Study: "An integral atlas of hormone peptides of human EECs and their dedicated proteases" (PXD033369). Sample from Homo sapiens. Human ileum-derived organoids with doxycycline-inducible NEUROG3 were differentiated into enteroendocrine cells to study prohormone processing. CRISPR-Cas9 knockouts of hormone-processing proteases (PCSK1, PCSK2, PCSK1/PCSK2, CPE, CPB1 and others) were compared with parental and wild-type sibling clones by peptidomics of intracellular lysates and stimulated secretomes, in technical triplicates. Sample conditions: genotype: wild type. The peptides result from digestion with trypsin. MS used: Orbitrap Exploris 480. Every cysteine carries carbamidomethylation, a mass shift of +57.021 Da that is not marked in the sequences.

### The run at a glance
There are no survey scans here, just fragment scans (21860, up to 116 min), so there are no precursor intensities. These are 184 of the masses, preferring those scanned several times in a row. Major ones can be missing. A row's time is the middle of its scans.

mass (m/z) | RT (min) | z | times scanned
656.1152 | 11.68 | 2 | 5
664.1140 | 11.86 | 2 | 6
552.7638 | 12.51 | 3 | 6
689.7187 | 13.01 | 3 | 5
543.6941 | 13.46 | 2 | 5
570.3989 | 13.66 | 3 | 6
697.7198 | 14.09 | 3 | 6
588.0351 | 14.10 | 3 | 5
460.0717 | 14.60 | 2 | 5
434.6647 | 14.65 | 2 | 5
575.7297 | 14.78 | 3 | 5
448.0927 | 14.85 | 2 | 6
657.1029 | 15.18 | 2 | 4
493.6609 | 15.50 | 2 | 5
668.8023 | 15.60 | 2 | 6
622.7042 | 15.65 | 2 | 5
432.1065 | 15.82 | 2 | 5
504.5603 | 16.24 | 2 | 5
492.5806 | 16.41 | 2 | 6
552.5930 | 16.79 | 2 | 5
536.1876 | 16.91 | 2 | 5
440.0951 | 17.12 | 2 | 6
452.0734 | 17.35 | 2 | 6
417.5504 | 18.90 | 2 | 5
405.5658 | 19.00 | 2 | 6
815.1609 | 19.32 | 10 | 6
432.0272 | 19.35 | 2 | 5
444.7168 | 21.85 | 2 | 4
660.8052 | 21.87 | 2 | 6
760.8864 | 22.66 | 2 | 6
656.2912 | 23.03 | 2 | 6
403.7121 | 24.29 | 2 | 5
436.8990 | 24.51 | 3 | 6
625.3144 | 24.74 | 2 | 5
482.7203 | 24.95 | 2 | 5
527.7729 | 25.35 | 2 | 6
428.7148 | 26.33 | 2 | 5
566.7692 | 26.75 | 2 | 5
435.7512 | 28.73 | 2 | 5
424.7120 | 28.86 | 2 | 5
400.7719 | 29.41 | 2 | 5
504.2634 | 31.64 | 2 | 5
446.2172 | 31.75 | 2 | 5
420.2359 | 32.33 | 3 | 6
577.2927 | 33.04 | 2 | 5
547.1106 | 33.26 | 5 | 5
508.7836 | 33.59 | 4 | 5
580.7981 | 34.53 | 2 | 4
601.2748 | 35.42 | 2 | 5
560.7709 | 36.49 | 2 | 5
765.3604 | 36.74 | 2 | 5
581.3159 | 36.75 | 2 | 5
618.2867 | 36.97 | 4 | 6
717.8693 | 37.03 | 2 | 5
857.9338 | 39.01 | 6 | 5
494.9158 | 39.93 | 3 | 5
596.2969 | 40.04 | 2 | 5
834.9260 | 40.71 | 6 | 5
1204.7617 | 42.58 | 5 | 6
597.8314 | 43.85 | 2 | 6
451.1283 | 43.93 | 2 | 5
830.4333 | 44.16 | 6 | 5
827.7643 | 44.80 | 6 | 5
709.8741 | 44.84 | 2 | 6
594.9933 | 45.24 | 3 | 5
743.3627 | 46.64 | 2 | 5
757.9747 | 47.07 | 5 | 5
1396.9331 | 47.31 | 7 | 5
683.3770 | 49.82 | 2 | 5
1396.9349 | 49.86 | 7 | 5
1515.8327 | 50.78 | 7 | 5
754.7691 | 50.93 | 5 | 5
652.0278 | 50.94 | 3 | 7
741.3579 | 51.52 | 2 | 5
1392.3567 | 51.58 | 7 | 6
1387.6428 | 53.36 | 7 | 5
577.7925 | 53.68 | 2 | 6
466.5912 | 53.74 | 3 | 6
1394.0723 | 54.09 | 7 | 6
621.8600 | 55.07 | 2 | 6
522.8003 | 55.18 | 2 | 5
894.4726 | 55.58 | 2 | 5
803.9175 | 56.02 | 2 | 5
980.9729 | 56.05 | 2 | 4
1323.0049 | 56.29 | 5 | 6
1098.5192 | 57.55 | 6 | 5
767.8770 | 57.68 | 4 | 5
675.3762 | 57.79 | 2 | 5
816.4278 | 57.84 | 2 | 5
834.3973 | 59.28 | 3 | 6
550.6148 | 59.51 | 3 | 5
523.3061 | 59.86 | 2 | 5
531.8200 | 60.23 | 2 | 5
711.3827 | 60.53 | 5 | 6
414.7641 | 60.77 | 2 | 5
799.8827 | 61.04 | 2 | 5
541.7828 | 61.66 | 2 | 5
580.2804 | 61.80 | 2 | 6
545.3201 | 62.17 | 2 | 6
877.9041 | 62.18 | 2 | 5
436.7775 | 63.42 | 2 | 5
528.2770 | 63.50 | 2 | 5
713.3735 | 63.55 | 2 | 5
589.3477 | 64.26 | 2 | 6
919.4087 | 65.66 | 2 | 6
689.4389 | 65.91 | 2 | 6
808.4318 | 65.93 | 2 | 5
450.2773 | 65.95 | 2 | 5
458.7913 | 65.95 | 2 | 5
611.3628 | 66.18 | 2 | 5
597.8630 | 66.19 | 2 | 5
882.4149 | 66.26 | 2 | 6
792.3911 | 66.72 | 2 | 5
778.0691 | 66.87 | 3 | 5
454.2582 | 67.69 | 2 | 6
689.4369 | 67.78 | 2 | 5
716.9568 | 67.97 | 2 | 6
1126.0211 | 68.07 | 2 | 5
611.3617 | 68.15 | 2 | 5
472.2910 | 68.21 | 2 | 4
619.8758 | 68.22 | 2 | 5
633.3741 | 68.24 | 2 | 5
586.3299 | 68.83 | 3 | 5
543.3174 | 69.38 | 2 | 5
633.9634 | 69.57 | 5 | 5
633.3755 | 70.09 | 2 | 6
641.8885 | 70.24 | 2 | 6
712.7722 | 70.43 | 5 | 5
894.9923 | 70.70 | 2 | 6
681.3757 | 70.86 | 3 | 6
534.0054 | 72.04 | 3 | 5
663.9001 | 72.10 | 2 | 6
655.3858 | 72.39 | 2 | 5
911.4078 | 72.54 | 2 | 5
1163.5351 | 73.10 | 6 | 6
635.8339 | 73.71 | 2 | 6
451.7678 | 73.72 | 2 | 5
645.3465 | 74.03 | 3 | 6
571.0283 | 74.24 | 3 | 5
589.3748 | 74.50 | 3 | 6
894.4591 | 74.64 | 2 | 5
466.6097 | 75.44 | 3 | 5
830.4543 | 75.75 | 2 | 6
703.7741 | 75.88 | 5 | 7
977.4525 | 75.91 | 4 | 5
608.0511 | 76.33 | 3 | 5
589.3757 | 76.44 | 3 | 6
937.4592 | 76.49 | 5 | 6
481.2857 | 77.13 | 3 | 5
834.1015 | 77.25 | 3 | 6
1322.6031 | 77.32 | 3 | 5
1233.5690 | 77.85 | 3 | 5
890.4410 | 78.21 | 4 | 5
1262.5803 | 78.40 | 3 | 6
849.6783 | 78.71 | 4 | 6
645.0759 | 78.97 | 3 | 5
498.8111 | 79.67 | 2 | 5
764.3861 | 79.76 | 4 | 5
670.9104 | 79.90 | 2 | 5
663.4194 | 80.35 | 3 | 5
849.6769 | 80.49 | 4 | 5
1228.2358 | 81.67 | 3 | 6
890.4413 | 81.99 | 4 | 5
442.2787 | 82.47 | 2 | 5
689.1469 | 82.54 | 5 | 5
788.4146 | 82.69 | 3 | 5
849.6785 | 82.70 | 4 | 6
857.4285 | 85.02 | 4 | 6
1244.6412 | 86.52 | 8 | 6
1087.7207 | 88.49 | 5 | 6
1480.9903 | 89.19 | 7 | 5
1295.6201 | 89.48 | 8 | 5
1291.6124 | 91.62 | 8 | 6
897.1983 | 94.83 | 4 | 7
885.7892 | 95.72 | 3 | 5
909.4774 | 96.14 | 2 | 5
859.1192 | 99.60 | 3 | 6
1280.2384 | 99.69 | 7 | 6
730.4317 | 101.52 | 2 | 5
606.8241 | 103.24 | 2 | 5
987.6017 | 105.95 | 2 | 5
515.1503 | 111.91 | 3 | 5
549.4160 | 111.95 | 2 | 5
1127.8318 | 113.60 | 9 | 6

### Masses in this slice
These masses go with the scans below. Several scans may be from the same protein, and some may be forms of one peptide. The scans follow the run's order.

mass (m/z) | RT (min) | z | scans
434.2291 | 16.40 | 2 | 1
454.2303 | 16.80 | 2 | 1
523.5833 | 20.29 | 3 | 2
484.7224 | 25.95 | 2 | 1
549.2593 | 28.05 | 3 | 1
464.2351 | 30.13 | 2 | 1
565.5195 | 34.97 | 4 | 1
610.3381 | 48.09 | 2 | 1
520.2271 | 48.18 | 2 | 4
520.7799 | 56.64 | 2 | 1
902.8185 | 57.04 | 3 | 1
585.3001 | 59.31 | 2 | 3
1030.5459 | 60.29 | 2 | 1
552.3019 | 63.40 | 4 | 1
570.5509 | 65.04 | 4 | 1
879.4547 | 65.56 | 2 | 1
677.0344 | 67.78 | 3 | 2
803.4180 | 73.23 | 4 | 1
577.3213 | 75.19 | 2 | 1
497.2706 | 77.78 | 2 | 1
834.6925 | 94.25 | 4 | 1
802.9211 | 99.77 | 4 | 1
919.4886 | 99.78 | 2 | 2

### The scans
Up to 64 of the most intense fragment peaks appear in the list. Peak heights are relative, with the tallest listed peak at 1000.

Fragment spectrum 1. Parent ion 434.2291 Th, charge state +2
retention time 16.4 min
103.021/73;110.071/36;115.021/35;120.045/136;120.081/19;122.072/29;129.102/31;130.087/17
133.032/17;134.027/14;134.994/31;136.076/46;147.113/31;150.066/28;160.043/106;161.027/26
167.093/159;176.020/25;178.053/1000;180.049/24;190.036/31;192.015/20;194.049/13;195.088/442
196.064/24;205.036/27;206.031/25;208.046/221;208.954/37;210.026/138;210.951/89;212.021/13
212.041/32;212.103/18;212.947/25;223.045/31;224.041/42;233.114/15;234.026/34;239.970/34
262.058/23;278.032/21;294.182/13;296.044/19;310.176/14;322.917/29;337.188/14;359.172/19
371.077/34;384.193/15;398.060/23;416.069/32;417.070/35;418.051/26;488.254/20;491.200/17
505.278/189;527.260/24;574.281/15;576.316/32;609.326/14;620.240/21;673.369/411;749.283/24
Matched peaks: 147.113: y1, 294.182: y2, 505.278: y4, 576.316: y5, 673.369: y6, 337.188: y6^2, 195.088: b2, 574.281: b6, 129.102: y1-H2O, 130.087: y1-NH3, 488.254: y4-NH3, 167.093: a2, 359.172: int(PNF), 527.260: int(PAPNF), 110.071: H immonium, 120.081: F immonium
Candidates, best first:
#1 GHPAPNFK [95%]

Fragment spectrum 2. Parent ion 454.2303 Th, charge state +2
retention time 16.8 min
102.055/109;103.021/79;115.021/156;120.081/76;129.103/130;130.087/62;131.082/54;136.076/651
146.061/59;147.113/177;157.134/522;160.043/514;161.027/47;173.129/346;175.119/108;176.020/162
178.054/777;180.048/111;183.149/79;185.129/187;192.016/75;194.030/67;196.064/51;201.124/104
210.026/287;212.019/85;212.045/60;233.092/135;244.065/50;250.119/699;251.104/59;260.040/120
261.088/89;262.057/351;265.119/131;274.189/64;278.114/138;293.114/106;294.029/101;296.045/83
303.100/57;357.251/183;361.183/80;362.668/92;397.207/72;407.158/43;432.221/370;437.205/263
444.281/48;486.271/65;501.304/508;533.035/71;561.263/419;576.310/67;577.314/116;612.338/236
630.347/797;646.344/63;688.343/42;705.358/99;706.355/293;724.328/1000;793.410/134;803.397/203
Matched peaks: 147.113: y1, 357.251: y3, 444.281: y4, 501.304: y5, 630.347: y6, 793.410: y7, 397.207: y7^2, 278.114: b2, 407.158: b3, 129.103: y1-H2O, 130.087: y1-NH3, 612.338: y6-H2O, 261.088: b2-NH3, 250.119: a2, 102.055: E immonium, 136.076: Y immonium
Candidates, best first:
#1 NYEGSPIK [99%]

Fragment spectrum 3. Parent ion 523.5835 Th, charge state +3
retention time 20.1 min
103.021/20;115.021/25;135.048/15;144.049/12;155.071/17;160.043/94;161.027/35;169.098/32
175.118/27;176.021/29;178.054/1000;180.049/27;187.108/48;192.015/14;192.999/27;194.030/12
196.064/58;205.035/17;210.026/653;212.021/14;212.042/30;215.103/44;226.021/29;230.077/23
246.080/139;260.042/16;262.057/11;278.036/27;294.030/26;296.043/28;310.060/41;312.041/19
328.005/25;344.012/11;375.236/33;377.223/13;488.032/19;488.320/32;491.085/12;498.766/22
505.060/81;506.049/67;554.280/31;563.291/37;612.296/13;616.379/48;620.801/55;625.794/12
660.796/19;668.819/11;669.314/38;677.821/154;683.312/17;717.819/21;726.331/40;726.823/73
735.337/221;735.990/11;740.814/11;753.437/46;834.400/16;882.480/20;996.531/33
Matched peaks: 175.118: y1, 375.236: y3, 488.320: y4, 616.379: y5, 753.437: y6, 377.223: y6^2, 882.480: y7, 996.531: y8, 498.766: y8^2, 563.291: y9^2, 620.801: y10^2, 677.821: y11^2, 735.337: y12^2, 215.103: b2, 554.280: y9-H2O^2, 668.819: y11-H2O^2, 669.314: y11-NH3^2, 726.331: y12-H2O^2, 726.823: y12-NH3^2, 187.108: a2
Candidates, best first:
#1 VDNDENEHQLSLR [99%]

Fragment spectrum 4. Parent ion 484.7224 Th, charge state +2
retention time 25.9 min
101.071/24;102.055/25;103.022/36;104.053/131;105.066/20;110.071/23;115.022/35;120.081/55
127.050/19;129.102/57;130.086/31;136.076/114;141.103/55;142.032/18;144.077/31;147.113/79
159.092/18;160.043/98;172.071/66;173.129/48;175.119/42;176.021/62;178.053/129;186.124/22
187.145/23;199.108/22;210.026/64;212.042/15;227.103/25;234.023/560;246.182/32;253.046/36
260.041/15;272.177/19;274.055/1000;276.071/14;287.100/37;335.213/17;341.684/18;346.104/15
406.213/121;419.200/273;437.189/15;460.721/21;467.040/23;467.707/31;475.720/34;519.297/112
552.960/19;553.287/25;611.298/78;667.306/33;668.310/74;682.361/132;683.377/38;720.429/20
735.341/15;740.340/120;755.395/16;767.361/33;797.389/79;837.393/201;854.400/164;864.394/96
Matched peaks: 147.113: y1, 246.182: y2, 406.213: y3, 519.297: y4, 682.361: y5, 341.684: y5^2, 797.389: y6, 172.071: b2, 287.100: b3, 129.102: y1-H2O, 130.086: y1-NH3, 144.077: a2, 475.720: precursor-H2O^2, 437.189: int(YLC), 136.076: Y immonium
Candidates, best first:
#1 NGDYLCVK [90%]

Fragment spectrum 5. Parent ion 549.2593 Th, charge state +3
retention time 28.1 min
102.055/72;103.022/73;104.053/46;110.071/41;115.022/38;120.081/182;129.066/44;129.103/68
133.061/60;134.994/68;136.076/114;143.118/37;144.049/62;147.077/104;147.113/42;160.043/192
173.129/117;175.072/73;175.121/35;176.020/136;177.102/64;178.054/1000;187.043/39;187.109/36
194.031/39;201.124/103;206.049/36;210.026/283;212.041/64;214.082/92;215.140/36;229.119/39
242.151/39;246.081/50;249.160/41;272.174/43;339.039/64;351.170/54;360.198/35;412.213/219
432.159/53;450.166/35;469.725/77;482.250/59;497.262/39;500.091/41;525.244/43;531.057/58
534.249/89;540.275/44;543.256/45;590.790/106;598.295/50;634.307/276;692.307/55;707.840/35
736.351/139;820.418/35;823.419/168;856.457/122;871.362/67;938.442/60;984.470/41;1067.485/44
Matched peaks: 175.121: y1, 360.198: y3, 497.262: y4, 823.419: y7, 412.213: y7^2, 938.442: y8, 469.725: y8^2, 1067.485: y9, 534.249: y9^2, 590.790: y10^2, 634.307: y11^2, 707.840: y12^2, 736.351: y13^2, 175.072: b2, 525.244: y9-H2O^2, 214.082: b3-H2O, 147.077: a2, 543.256: precursor-H2O^3, 102.055: E immonium, 110.071: H immonium, 120.081: F immonium
Candidates, best first:
#1 SSGFSLEDPQTHANR [99%]

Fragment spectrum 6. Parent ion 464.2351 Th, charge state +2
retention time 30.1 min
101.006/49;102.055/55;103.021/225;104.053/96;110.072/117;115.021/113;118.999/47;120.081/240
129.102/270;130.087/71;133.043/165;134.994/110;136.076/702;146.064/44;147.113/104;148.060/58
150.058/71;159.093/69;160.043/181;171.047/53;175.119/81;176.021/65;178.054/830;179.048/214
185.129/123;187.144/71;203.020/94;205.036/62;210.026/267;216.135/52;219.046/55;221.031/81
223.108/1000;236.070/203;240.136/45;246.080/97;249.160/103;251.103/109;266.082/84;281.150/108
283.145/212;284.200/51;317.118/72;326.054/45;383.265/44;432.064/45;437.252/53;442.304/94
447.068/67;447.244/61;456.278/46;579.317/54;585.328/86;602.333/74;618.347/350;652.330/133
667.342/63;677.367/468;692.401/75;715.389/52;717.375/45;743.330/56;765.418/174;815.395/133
Matched peaks: none made
Candidates, best first: no peptide assigned

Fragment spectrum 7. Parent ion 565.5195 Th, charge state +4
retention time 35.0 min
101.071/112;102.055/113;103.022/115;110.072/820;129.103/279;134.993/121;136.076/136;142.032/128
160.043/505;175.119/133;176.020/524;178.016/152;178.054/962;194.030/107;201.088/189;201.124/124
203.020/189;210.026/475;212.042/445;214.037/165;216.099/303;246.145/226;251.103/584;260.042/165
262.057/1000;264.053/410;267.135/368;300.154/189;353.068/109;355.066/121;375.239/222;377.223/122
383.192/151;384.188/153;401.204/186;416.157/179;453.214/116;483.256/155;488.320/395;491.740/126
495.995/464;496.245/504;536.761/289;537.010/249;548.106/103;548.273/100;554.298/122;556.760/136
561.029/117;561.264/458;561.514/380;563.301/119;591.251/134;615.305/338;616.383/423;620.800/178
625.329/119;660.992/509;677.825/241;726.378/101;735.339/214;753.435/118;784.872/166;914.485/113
Compared with scan 3, this peptide measures about 690.32 Da heavier. The peaks in common include that scan's y3, y4, y5, y6, y6^2, y10^2, y11^2 and y12^2.
Matched peaks: 175.119: y1, 375.239: y3, 488.320: y4, 616.383: y5, 753.435: y6, 377.223: y6^2, 620.800: y10^2, 677.825: y11^2, 735.339: y12^2, 784.872: y13^2, 615.305: y15^3, 660.992: y16^3, 495.995: y16^4, 536.761: y17^4, 416.157: b3, 453.214: b7^2, 591.251: b14^3, 251.103: a2, 561.264: precursor-NH3^4, 101.071: Q immonium, 102.055: E immonium, 110.072: H immonium, 136.076: Y immonium, 496.245: y16^4 13C, 537.010: y17^4 13C, 561.514: precursor-NH3^4 13C
Candidates, best first:
#1 DYHFKVDNDENEHQLSLR [99%]

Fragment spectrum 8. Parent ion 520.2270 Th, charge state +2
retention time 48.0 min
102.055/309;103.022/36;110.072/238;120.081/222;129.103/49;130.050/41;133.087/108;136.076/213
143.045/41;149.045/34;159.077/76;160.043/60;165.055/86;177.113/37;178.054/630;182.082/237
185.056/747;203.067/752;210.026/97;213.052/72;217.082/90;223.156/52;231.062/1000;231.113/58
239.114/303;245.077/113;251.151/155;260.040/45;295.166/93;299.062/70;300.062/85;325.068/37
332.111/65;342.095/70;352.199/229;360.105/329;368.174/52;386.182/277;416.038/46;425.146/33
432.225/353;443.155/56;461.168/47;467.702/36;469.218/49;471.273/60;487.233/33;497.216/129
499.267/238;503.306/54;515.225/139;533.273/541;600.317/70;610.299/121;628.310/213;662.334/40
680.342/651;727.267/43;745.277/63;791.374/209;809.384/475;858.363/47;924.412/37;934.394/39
Matched peaks: 182.082: y1, 295.166: y2, 432.225: y3, 533.273: y4, 680.342: y5, 809.384: y6, 924.412: y7, 231.062: b2, 360.105: b3, 745.277: b6, 858.363: b7, 662.334: y5-H2O, 791.374: y6-H2O, 213.052: b2-H2O, 342.095: b3-H2O, 727.267: b6-H2O, 203.067: a2, 332.111: a3, 217.082: int(DE-CO), 223.156: int(HL-CO), 239.114: int(TH), 245.077: int(DE), 251.151: int(HL), 352.199: int(THL), 368.174: int(FTH-H2O), 386.182: int(FTH), 499.267: int(FTHL), 515.225: int(EFTH), 102.055: E immonium, 110.072: H immonium, 120.081: F immonium, 136.076: Y immonium
Candidates, best first:
#1 DDEFTHLY [99%]

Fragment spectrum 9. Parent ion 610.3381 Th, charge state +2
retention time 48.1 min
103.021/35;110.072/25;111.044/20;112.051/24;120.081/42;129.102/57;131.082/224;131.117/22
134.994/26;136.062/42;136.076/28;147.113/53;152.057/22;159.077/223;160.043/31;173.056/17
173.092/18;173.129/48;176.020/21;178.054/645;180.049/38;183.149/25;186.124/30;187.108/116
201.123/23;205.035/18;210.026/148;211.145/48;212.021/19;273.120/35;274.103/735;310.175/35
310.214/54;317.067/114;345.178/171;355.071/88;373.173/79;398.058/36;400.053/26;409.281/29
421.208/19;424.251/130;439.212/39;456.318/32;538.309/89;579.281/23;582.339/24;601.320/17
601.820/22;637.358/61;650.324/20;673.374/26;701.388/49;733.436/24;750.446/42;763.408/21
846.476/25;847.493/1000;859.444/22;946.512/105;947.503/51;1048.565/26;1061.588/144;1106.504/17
Matched peaks: 147.113: y1, 310.175: y2, 637.358: y5, 750.446: y6, 847.493: y7, 424.251: y7^2, 1061.588: y9, 159.077: b2, 274.103: b3, 373.173: b4, 129.102: y1-H2O, 421.208: y3-H2O, 131.082: a2, 345.178: a4, 601.820: precursor-NH3^2, 183.149: int(PL-CO), 211.145: int(PL), 310.214: int(VPL), 409.281: int(VPLV), 701.388: int(PLVVEY), 136.076: Y immonium
Candidates, best first:
#1 SADVPLVVEYK [99%]

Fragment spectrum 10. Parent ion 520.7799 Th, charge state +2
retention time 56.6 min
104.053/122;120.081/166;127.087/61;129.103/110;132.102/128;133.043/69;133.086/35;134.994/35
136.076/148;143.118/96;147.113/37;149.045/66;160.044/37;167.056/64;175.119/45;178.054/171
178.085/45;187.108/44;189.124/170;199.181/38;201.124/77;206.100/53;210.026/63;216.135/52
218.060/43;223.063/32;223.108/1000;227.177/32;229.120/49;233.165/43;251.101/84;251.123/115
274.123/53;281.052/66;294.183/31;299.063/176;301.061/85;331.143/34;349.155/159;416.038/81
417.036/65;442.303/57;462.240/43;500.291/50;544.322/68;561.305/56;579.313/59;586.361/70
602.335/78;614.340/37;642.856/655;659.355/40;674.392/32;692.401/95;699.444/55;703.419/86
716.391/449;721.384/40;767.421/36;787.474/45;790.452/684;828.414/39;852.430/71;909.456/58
Matched peaks: 132.102: y1, 189.124: y2, 349.155: y3, 462.240: y4, 703.419: y6, 790.452: y7, 251.101: b2, 579.313: b5, 692.401: b6, 852.430: b7, 909.456: b8, 331.143: y3-H2O, 561.305: b5-H2O, 674.392: b6-H2O, 223.108: a2, 199.181: int(LL-CO), 216.135: int(SK), 218.060: int(CG), 227.177: int(LL), 274.123: int(LC), 442.303: int(SKLL), 133.043: C(cam) immonium, 136.076: Y immonium
Candidates, best first:
#1 SYSKLLCGL [99%]

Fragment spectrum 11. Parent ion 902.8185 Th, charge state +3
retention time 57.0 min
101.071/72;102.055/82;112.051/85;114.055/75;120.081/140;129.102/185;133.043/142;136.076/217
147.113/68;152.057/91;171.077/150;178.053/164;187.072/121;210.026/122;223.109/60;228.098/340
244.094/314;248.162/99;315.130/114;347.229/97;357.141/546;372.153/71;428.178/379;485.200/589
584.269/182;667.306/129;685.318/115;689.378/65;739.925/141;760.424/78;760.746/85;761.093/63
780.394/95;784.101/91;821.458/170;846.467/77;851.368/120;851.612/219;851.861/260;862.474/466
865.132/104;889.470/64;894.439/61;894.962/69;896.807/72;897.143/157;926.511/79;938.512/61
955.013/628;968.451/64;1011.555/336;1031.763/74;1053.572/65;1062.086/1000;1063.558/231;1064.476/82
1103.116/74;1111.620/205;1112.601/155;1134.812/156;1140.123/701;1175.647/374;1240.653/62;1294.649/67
Matched peaks: 147.113: y1, 248.162: y2, 347.229: y3, 862.474: y15^2, 926.511: y16^2, 955.013: y17^2, 1011.555: y18^2, 1062.086: y19^2, 1111.620: y20^2, 1140.123: y21^2, 1175.647: y22^2, 865.132: y25^3, 114.055: b1, 171.077: b2, 228.098: b3, 357.141: b4, 428.178: b5, 485.200: b6, 584.269: b7, 685.318: b8, 129.102: y1-H2O, 1053.572: y19-NH3^2, 667.306: b8-H2O, 780.394: b9-H2O, 896.807: precursor-H2O^3, 187.072: int(GE), 244.094: int(QD), 315.130: int(GGEA), 101.071: Q immonium, 102.055: E immonium, 897.143: precursor-H2O^3 13C
Candidates, best first:
#1 (ac)-AGGEAGVTLGQPHLSRQDLTTLDVTK [99%]

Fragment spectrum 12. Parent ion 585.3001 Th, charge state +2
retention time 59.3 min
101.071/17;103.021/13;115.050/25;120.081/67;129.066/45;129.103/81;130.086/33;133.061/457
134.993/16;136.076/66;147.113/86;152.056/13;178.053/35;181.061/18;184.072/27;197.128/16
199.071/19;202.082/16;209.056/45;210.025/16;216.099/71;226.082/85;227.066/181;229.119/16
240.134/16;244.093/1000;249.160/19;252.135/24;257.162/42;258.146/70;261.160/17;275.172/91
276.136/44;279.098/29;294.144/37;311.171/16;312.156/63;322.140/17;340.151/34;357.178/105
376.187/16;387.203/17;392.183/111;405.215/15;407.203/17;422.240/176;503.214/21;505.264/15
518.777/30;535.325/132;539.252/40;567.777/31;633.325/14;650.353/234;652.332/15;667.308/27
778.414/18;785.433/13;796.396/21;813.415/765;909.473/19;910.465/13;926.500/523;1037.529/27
Matched peaks: 147.113: y1, 275.172: y2, 422.240: y3, 535.325: y4, 650.353: y5, 813.415: y6, 926.500: y7, 244.093: b2, 357.178: b3, 129.103: y1-H2O, 130.086: y1-NH3, 257.162: y2-H2O, 258.146: y2-NH3, 405.215: y3-NH3, 633.325: y5-NH3, 796.396: y6-NH3, 909.473: y7-NH3, 1037.529: y8-NH3, 518.777: y8-H2O^2, 226.082: b2-H2O, 227.066: b2-NH3, 340.151: b3-NH3, 503.214: b4-NH3, 216.099: a2, 229.119: int(DI), 261.160: int(IF), 276.136: int(FQ), 279.098: int(YD), 376.187: int(DIF), 392.183: int(IYD), 505.264: int(IYDI), 539.252: int(YDIF), 101.071: Q immonium, 120.081: F immonium, 136.076: Y immonium
Candidates, best first:
#1 DQIYDIFQK [99%]

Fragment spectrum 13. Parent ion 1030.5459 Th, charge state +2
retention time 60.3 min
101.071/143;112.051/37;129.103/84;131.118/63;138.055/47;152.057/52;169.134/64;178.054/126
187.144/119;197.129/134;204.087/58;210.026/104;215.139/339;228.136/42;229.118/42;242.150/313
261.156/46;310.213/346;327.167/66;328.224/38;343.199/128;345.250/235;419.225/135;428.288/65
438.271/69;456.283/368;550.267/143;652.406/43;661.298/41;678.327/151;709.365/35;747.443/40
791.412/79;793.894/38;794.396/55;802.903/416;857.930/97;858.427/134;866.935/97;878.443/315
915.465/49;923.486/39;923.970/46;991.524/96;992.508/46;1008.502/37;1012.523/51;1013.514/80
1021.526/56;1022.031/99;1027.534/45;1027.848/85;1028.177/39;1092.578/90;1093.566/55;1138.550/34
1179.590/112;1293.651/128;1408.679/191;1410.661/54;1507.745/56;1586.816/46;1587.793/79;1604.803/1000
Matched peaks: 261.156: y2, 419.225: y4, 550.267: y5, 678.327: y6, 791.412: y7, 878.443: y8, 991.524: y9, 1092.578: y10, 1293.651: y12, 1408.679: y13, 1507.745: y14, 1604.803: y15, 802.903: y15^2, 866.935: y16^2, 215.139: b2, 328.224: b3, 456.283: b4, 652.406: b6, 129.103: y1-H2O, 661.298: y6-NH3, 793.894: y15-H2O^2, 794.396: y15-NH3^2, 857.930: y16-H2O^2, 858.427: y16-NH3^2, 197.129: b2-H2O, 310.213: b3-H2O, 438.271: b4-H2O, 187.144: a2, 428.288: a4, 1021.526: precursor-H2O^2, 1022.031: precursor-NH3^2, 242.150: int(LQ), 343.199: int(TLQ), 101.071: Q immonium
Candidates, best first:
#1 LTLQPVDNSTISLQMGTNK [99%]

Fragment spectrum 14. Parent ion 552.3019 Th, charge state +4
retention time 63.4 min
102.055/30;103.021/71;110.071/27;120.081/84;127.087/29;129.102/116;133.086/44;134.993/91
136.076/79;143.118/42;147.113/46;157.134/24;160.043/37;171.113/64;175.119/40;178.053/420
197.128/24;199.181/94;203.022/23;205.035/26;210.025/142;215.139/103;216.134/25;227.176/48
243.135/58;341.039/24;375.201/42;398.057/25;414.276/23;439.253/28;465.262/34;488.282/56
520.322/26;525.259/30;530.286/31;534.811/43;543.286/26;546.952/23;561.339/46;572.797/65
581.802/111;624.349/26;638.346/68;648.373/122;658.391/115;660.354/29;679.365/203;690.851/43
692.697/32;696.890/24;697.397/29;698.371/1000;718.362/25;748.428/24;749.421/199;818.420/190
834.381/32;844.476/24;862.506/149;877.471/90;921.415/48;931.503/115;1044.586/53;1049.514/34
Matched peaks: 175.119: y1, 375.201: y3, 488.282: y4, 658.391: y6, 818.420: y7, 931.503: y8, 1044.586: y9, 660.354: y17^3, 679.365: y18^3, 698.371: y19^3, 171.113: b2, 581.802: b11^2, 638.346: b12^2, 572.797: b11-H2O^2, 143.118: a2, 199.181: int(LL-CO), 216.134: int(SK), 227.176: int(LL), 102.055: E immonium, 136.076: Y immonium
Candidates, best first:
#1 IGGAQNRSYSKLLCGLLAER [99%]
Probable co-eluting peptide: ELLTSFGPLK (2+), giving 147.113: y1, 243.135: b2, 561.339: y5, 648.373: y6, 749.421: y7, 862.506: y8

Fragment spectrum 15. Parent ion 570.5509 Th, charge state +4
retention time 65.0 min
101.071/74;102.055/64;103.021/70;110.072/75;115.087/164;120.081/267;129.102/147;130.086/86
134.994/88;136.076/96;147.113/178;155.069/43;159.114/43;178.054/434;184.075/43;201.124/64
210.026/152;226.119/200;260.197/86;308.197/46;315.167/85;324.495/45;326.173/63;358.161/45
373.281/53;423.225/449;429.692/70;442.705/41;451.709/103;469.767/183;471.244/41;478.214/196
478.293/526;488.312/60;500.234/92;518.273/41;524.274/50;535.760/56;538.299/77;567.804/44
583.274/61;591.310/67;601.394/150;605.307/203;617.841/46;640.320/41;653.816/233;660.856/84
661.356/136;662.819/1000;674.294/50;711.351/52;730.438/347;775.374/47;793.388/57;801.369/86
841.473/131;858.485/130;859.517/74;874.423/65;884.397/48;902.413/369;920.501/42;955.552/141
Matched peaks: 147.113: y1, 260.197: y2, 373.281: y3, 488.312: y4, 601.394: y5, 730.438: y6, 858.485: y7, 955.552: y8, 801.369: b7, 902.413: b8, 451.709: b8^2, 500.234: b9^2, 605.307: b11^2, 662.819: b12^2, 711.351: b13^2, 775.374: b14^2, 129.102: y1-H2O, 130.086: y1-NH3, 841.473: y7-NH3, 469.767: y8-NH3^2, 884.397: b8-H2O, 442.705: b8-H2O^2, 653.816: b12-H2O^2, 874.423: a8, 226.119: int(PQ), 308.197: int(PPL), 326.173: int(PLD), 358.161: int(ELD), 423.225: int(PPLD), 471.244: int(ELDI), 583.274: int(PQELD), 101.071: Q immonium, 102.055: E immonium, 110.072: H immonium, 120.081: F immonium
Candidates, best first:
#1 RGDSFTHTPPLDPQELDILK [99%]

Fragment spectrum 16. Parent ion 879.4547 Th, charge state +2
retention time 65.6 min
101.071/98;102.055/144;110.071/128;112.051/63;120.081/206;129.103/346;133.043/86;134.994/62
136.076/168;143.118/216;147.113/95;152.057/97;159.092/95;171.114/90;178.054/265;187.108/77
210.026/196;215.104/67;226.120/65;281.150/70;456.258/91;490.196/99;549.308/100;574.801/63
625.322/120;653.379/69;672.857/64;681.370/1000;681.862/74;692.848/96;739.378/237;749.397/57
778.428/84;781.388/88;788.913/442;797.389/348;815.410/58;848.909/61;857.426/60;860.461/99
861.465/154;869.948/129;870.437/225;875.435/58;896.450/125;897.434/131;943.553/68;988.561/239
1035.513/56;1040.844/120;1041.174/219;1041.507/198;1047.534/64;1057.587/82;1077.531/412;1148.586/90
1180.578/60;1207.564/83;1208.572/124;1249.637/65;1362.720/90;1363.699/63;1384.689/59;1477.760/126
Matched peaks: 281.150: y2, 1077.531: y9, 456.258: b4, 681.370: b6, 778.428: b7, 988.561: b9, 1148.586: b10, 574.801: b10^2, 1249.637: b11, 625.322: b11^2, 1362.720: b12, 681.862: b12^2, 1477.760: b13, 739.378: b13^2, 788.913: b14^2, 672.857: b12-H2O^2, 653.379: a6, 870.437: precursor-H2O^2, 187.108: int(DV-CO), 215.104: int(DV), 226.120: int(PQ), 490.196: int(CTID), 101.071: Q immonium, 102.055: E immonium, 133.043: C(cam) immonium, 136.076: Y immonium
Candidates, best first:
#1 GERLPQPPICTIDVY [99%]

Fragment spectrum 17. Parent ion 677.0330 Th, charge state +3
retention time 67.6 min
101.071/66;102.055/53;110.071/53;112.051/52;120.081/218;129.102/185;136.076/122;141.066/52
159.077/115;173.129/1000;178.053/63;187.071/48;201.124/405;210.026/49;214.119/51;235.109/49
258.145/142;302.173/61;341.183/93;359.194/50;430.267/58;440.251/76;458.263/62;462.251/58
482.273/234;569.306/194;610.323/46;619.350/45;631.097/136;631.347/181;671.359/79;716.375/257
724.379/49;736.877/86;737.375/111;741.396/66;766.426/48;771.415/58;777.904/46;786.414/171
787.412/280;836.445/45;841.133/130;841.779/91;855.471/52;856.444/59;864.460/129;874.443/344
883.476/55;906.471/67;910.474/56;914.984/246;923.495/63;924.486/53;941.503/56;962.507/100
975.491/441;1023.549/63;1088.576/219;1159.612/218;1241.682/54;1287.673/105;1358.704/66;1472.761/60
Matched peaks: 482.273: y4, 569.306: y5, 716.375: y6, 787.412: y7, 874.443: y8, 975.491: y9, 1088.576: y10, 1159.612: y11, 1287.673: y12, 1358.704: y13, 1472.761: y14, 736.877: y14^2, 786.414: y15^2, 864.460: y17^2, 914.984: y18^2, 610.323: y18^3, 201.124: b2, 302.173: b3, 359.194: b4, 458.263: b5, 941.503: b10, 129.102: y1-H2O, 777.904: y15-NH3^2, 906.471: y18-NH3^2, 341.183: b4-H2O, 440.251: b5-H2O, 923.495: b10-H2O, 924.486: b10-NH3, 173.129: a2, 430.267: a5, 141.066: int(TG-H2O), 159.077: int(TG), 214.119: int(VN), 235.109: int(FS), 258.145: int(TGV), 101.071: Q immonium, 110.071: H immonium, 120.081: F immonium, 737.375: y14^2 13C
Candidates, best first:
#1 SLTGVVNAQALTSAFSPHTK [99%]

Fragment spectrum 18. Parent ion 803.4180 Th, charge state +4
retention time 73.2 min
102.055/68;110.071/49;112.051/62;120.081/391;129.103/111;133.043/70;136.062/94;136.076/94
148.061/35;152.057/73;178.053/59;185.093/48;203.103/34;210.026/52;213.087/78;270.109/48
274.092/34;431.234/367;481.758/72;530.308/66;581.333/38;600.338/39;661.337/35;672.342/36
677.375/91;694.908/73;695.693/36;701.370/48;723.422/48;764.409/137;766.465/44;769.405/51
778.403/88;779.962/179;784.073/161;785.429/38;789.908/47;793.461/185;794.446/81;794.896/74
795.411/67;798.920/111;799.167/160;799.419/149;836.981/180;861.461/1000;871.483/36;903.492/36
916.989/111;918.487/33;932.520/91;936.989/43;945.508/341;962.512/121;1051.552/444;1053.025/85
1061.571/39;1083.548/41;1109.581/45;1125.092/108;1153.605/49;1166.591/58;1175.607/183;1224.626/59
Matched peaks: 530.308: y5, 677.375: y6, 764.409: y7, 861.461: y8, 431.234: y8^2, 962.512: y9, 481.758: y9^2, 1109.581: y10, 661.337: y12^2, 793.461: b7, 694.908: b12^2, 723.422: b13^2, 779.962: b14^2, 836.981: b15^2, 916.989: b16^2, 945.508: b17^2, 1051.552: b19^2, 701.370: b19^3, 1125.092: b20^2, 1175.607: b21^2, 784.073: b21^3, 936.989: b17-NH3^2, 1166.591: b21-H2O^2, 798.920: precursor-H2O^4, 799.167: precursor-NH3^4, 185.093: int(PS), 213.087: int(DP), 270.109: int(GPD), 120.081: F immonium, 133.043: C(cam) immonium, 799.419: precursor-NH3^4 13C
Candidates, best first:
#1 TPLRPLDPTRLQGINCGPDFTPSFANLGR [90%]

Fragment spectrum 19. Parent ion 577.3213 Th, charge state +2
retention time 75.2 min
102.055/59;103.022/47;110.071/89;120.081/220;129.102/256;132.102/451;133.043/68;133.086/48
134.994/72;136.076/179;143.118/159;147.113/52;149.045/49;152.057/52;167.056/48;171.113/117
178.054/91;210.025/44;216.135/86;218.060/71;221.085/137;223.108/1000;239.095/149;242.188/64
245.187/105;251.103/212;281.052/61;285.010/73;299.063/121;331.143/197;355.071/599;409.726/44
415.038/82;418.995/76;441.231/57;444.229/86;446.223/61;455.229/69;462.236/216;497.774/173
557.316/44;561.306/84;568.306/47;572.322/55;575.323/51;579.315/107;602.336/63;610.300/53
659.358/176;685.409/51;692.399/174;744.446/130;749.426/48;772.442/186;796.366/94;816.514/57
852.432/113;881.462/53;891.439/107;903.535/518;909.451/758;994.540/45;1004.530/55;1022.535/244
Against scan 10, this peptide measures about 113.08 Da heavier. The peaks in common include scan 10's b2, b5, b6, b7, b8 and y1. Moved by the same mass: scan 10's y3 to 462.236 (y4 here), y4 to 575.323 (y5 here), y7 to 903.535 (y8 here).
Matched peaks: 132.102: y1, 245.187: y2, 462.236: y4, 575.323: y5, 903.535: y8, 251.103: b2, 579.315: b5, 692.399: b6, 852.432: b7, 909.451: b8, 455.229: b8^2, 1022.535: b9, 444.229: y4-H2O, 561.306: b5-H2O, 891.439: b8-H2O, 446.223: b8-H2O^2, 1004.530: b9-H2O, 223.108: a2, 881.462: a8, 994.540: a9, 143.118: int(GL-CO), 171.113: int(GL), 216.135: int(SK), 218.060: int(CG), 242.188: int(KL), 331.143: int(LCG), 133.043: C(cam) immonium, 136.076: Y immonium
Candidates, best first:
#1 SYSKLLCGLL [99%]

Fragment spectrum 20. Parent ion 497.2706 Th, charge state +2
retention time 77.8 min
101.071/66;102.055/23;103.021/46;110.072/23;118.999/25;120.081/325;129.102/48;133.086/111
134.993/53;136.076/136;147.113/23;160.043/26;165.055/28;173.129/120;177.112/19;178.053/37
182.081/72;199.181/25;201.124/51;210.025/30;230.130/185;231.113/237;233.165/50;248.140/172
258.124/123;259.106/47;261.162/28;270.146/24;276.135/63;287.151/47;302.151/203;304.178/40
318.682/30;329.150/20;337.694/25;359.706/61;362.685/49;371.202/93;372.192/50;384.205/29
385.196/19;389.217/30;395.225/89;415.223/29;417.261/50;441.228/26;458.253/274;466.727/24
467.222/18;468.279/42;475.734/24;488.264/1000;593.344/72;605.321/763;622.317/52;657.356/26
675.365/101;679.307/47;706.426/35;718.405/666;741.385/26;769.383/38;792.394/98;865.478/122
Matched peaks: 302.151: y2, 458.253: y3, 605.321: y4, 718.405: y5, 359.706: y5^2, 865.478: y6, 276.135: b2, 389.217: b3, 395.225: b6^2, 441.228: y3-NH3, 258.124: b2-H2O, 259.106: b2-NH3, 372.192: b3-NH3, 675.365: b5-NH3, 337.694: b5-H2O^2, 101.071: a1, 248.140: a2, 488.264: precursor-H2O^2, 233.165: int(FL-CO), 261.162: int(FL), 304.178: int(FR), 417.261: int(LFR), 120.081: F immonium
Candidates, best first:
#1 QFLFRPW [99%]

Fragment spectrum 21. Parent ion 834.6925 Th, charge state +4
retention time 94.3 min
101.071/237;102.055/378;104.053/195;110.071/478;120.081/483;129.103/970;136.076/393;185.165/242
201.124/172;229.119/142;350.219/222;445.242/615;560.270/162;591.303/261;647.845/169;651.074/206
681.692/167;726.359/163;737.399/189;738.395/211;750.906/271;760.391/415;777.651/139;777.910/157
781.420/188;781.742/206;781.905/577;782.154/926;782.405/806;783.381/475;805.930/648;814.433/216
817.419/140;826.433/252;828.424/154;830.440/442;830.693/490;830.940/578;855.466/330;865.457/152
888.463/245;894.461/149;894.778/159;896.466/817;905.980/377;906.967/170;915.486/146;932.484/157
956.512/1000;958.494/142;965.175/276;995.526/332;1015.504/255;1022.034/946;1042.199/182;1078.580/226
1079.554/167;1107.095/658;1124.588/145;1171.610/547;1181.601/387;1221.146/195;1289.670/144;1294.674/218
Matched peaks: none made
Candidates, best first: none found

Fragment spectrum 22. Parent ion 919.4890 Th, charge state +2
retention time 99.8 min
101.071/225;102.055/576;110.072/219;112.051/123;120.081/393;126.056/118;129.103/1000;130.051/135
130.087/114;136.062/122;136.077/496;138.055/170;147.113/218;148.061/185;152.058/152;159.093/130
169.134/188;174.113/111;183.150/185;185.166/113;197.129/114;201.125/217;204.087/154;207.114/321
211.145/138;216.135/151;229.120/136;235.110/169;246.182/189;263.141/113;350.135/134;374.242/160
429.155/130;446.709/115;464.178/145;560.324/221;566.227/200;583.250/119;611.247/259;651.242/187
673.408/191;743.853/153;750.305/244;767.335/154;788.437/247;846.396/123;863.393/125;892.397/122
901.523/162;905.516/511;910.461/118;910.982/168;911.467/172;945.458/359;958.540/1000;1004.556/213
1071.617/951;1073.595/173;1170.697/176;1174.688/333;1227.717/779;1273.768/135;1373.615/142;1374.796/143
Matched peaks: 147.113: y1, 246.182: y2, 374.242: y3, 560.324: y4, 673.408: y5, 788.437: y6, 901.523: y7, 958.540: y8, 1071.617: y9, 1170.697: y10, 1227.717: y11, 1374.796: y12, 235.110: b2, 350.135: b3, 464.178: b4, 611.247: b5, 767.335: b7, 129.103: y1-H2O, 130.087: y1-NH3, 651.242: b6-NH3, 750.305: b7-NH3, 863.393: b8-NH3, 207.114: a2, 910.982: precursor-NH3^2, 201.125: int(LD-CO), 229.120: int(LD), 101.071: Q immonium, 120.081: F immonium, 136.077: Y immonium, 159.093: W immonium
Candidates, best first:
#1 AYDNFGVLGLDLWQVK [99%]

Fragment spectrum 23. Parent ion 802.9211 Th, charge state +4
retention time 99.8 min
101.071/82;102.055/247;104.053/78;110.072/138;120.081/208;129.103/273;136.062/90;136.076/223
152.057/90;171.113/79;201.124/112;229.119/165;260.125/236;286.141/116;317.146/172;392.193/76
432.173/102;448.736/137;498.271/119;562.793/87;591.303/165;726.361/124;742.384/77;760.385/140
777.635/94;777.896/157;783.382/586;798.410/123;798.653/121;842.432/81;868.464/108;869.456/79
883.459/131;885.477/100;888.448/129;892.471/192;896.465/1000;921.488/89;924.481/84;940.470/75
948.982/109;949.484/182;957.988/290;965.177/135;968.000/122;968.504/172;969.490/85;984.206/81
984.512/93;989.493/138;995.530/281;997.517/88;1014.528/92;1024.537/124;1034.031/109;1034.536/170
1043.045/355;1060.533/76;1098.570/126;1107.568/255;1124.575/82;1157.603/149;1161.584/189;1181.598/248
Matched peaks: 260.125: y3, 317.146: y4, 432.173: y5, 760.385: y8, 888.448: y9, 989.493: y10, 1060.533: y11, 1161.584: y12, 892.471: y18^2, 957.988: y19^2, 1014.528: y20^2, 1043.045: y21^2, 1107.568: y22^2, 726.361: b6, 783.382: b7, 392.193: b7^2, 896.465: b8, 448.736: b8^2, 995.530: b9, 498.271: b9^2, 1124.575: b10, 562.793: b10^2, 1181.598: b11, 591.303: b11^2, 968.000: b18^2, 1024.537: b19^2, 742.384: y8-H2O, 883.459: y18-H2O^2, 948.982: y19-H2O^2, 949.484: y19-NH3^2, 1034.031: y21-H2O^2, 1034.536: y21-NH3^2, 798.410: precursor-H2O^4, 798.653: precursor-NH3^4, 171.113: int(GI), 201.124: int(TV), 229.119: int(VE), 286.141: int(VEG), 101.071: Q immonium, 102.055: E immonium, 104.053: M immonium, 110.072: H immonium, 120.081: F immonium, 968.504: b18^2 13C
Candidates, best first:
#1 VIHDNFGIVEGLMTTVHAITATQKTVDGPSG [99%]

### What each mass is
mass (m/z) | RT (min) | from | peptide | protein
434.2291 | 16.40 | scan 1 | GHPAPNFK | PRDX1
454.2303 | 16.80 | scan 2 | NYEGSPIK | NPM1
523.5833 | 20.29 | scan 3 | VDNDENEHQLSLR | NPM1
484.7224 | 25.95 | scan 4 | NGDYLCVK | EIF3B
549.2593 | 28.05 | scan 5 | SSGFSLEDPQTHANR | HSP90AA1
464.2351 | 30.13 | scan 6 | unknown | -
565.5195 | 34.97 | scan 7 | DYHFKVDNDENEHQLSLR | NPM1
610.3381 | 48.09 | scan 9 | SADVPLVVEYK | PCNA
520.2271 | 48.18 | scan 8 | DDEFTHLY | CALR
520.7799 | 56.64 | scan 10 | SYSKLLCGL | MIF
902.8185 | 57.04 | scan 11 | (ac)-AGGEAGVTLGQPHLSRQDLTTLDVTK | EIF2S3 (or a close relative)
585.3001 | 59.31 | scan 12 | DQIYDIFQK | EIF4A1
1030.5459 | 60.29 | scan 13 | LTLQPVDNSTISLQMGTNK | CNN3
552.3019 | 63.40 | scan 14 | IGGAQNRSYSKLLCGLLAER | MIF
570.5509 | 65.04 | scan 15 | RGDSFTHTPPLDPQELDILK | EGFR
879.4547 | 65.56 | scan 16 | GERLPQPPICTIDVY | EGFR (or a close relative)
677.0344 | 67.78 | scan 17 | SLTGVVNAQALTSAFSPHTK | PHGDH
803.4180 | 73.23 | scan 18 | TPLRPLDPTRLQGINCGPDFTPSFANLGR | EIF4G1
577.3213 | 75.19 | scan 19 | SYSKLLCGLL | MIF
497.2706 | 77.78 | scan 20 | QFLFRPW | UBA1
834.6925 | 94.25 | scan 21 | unknown | -
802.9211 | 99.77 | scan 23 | VIHDNFGIVEGLMTTVHAITATQKTVDGPSG | GAPDH
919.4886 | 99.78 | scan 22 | AYDNFGVLGLDLWQVK | CALR

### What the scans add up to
- Scans 2, 3 and 7: 3 peptides of Nucleophosmin (NPM1, P06748). These scans cover residues 28-45 and 66-73 of its 294 residues.
- Scans 8 and 22: 2 peptides of Calreticulin (CALR, P27797). These scans cover residues 165-172 and 307-322 of its 417 residues.
- Scans 10, 14 and 19: 3 peptides of Macrophage migration inhibitory factor (MIF, P14174). These scans cover residues 68-87 of its 115 residues.
- Scans 15 and 16: 2 peptides of Epidermal growth factor receptor (EGFR, P00533). These scans cover residues 377-396 and 930-944 of its 1210 residues. 1 of the peptides could also come from a close relative.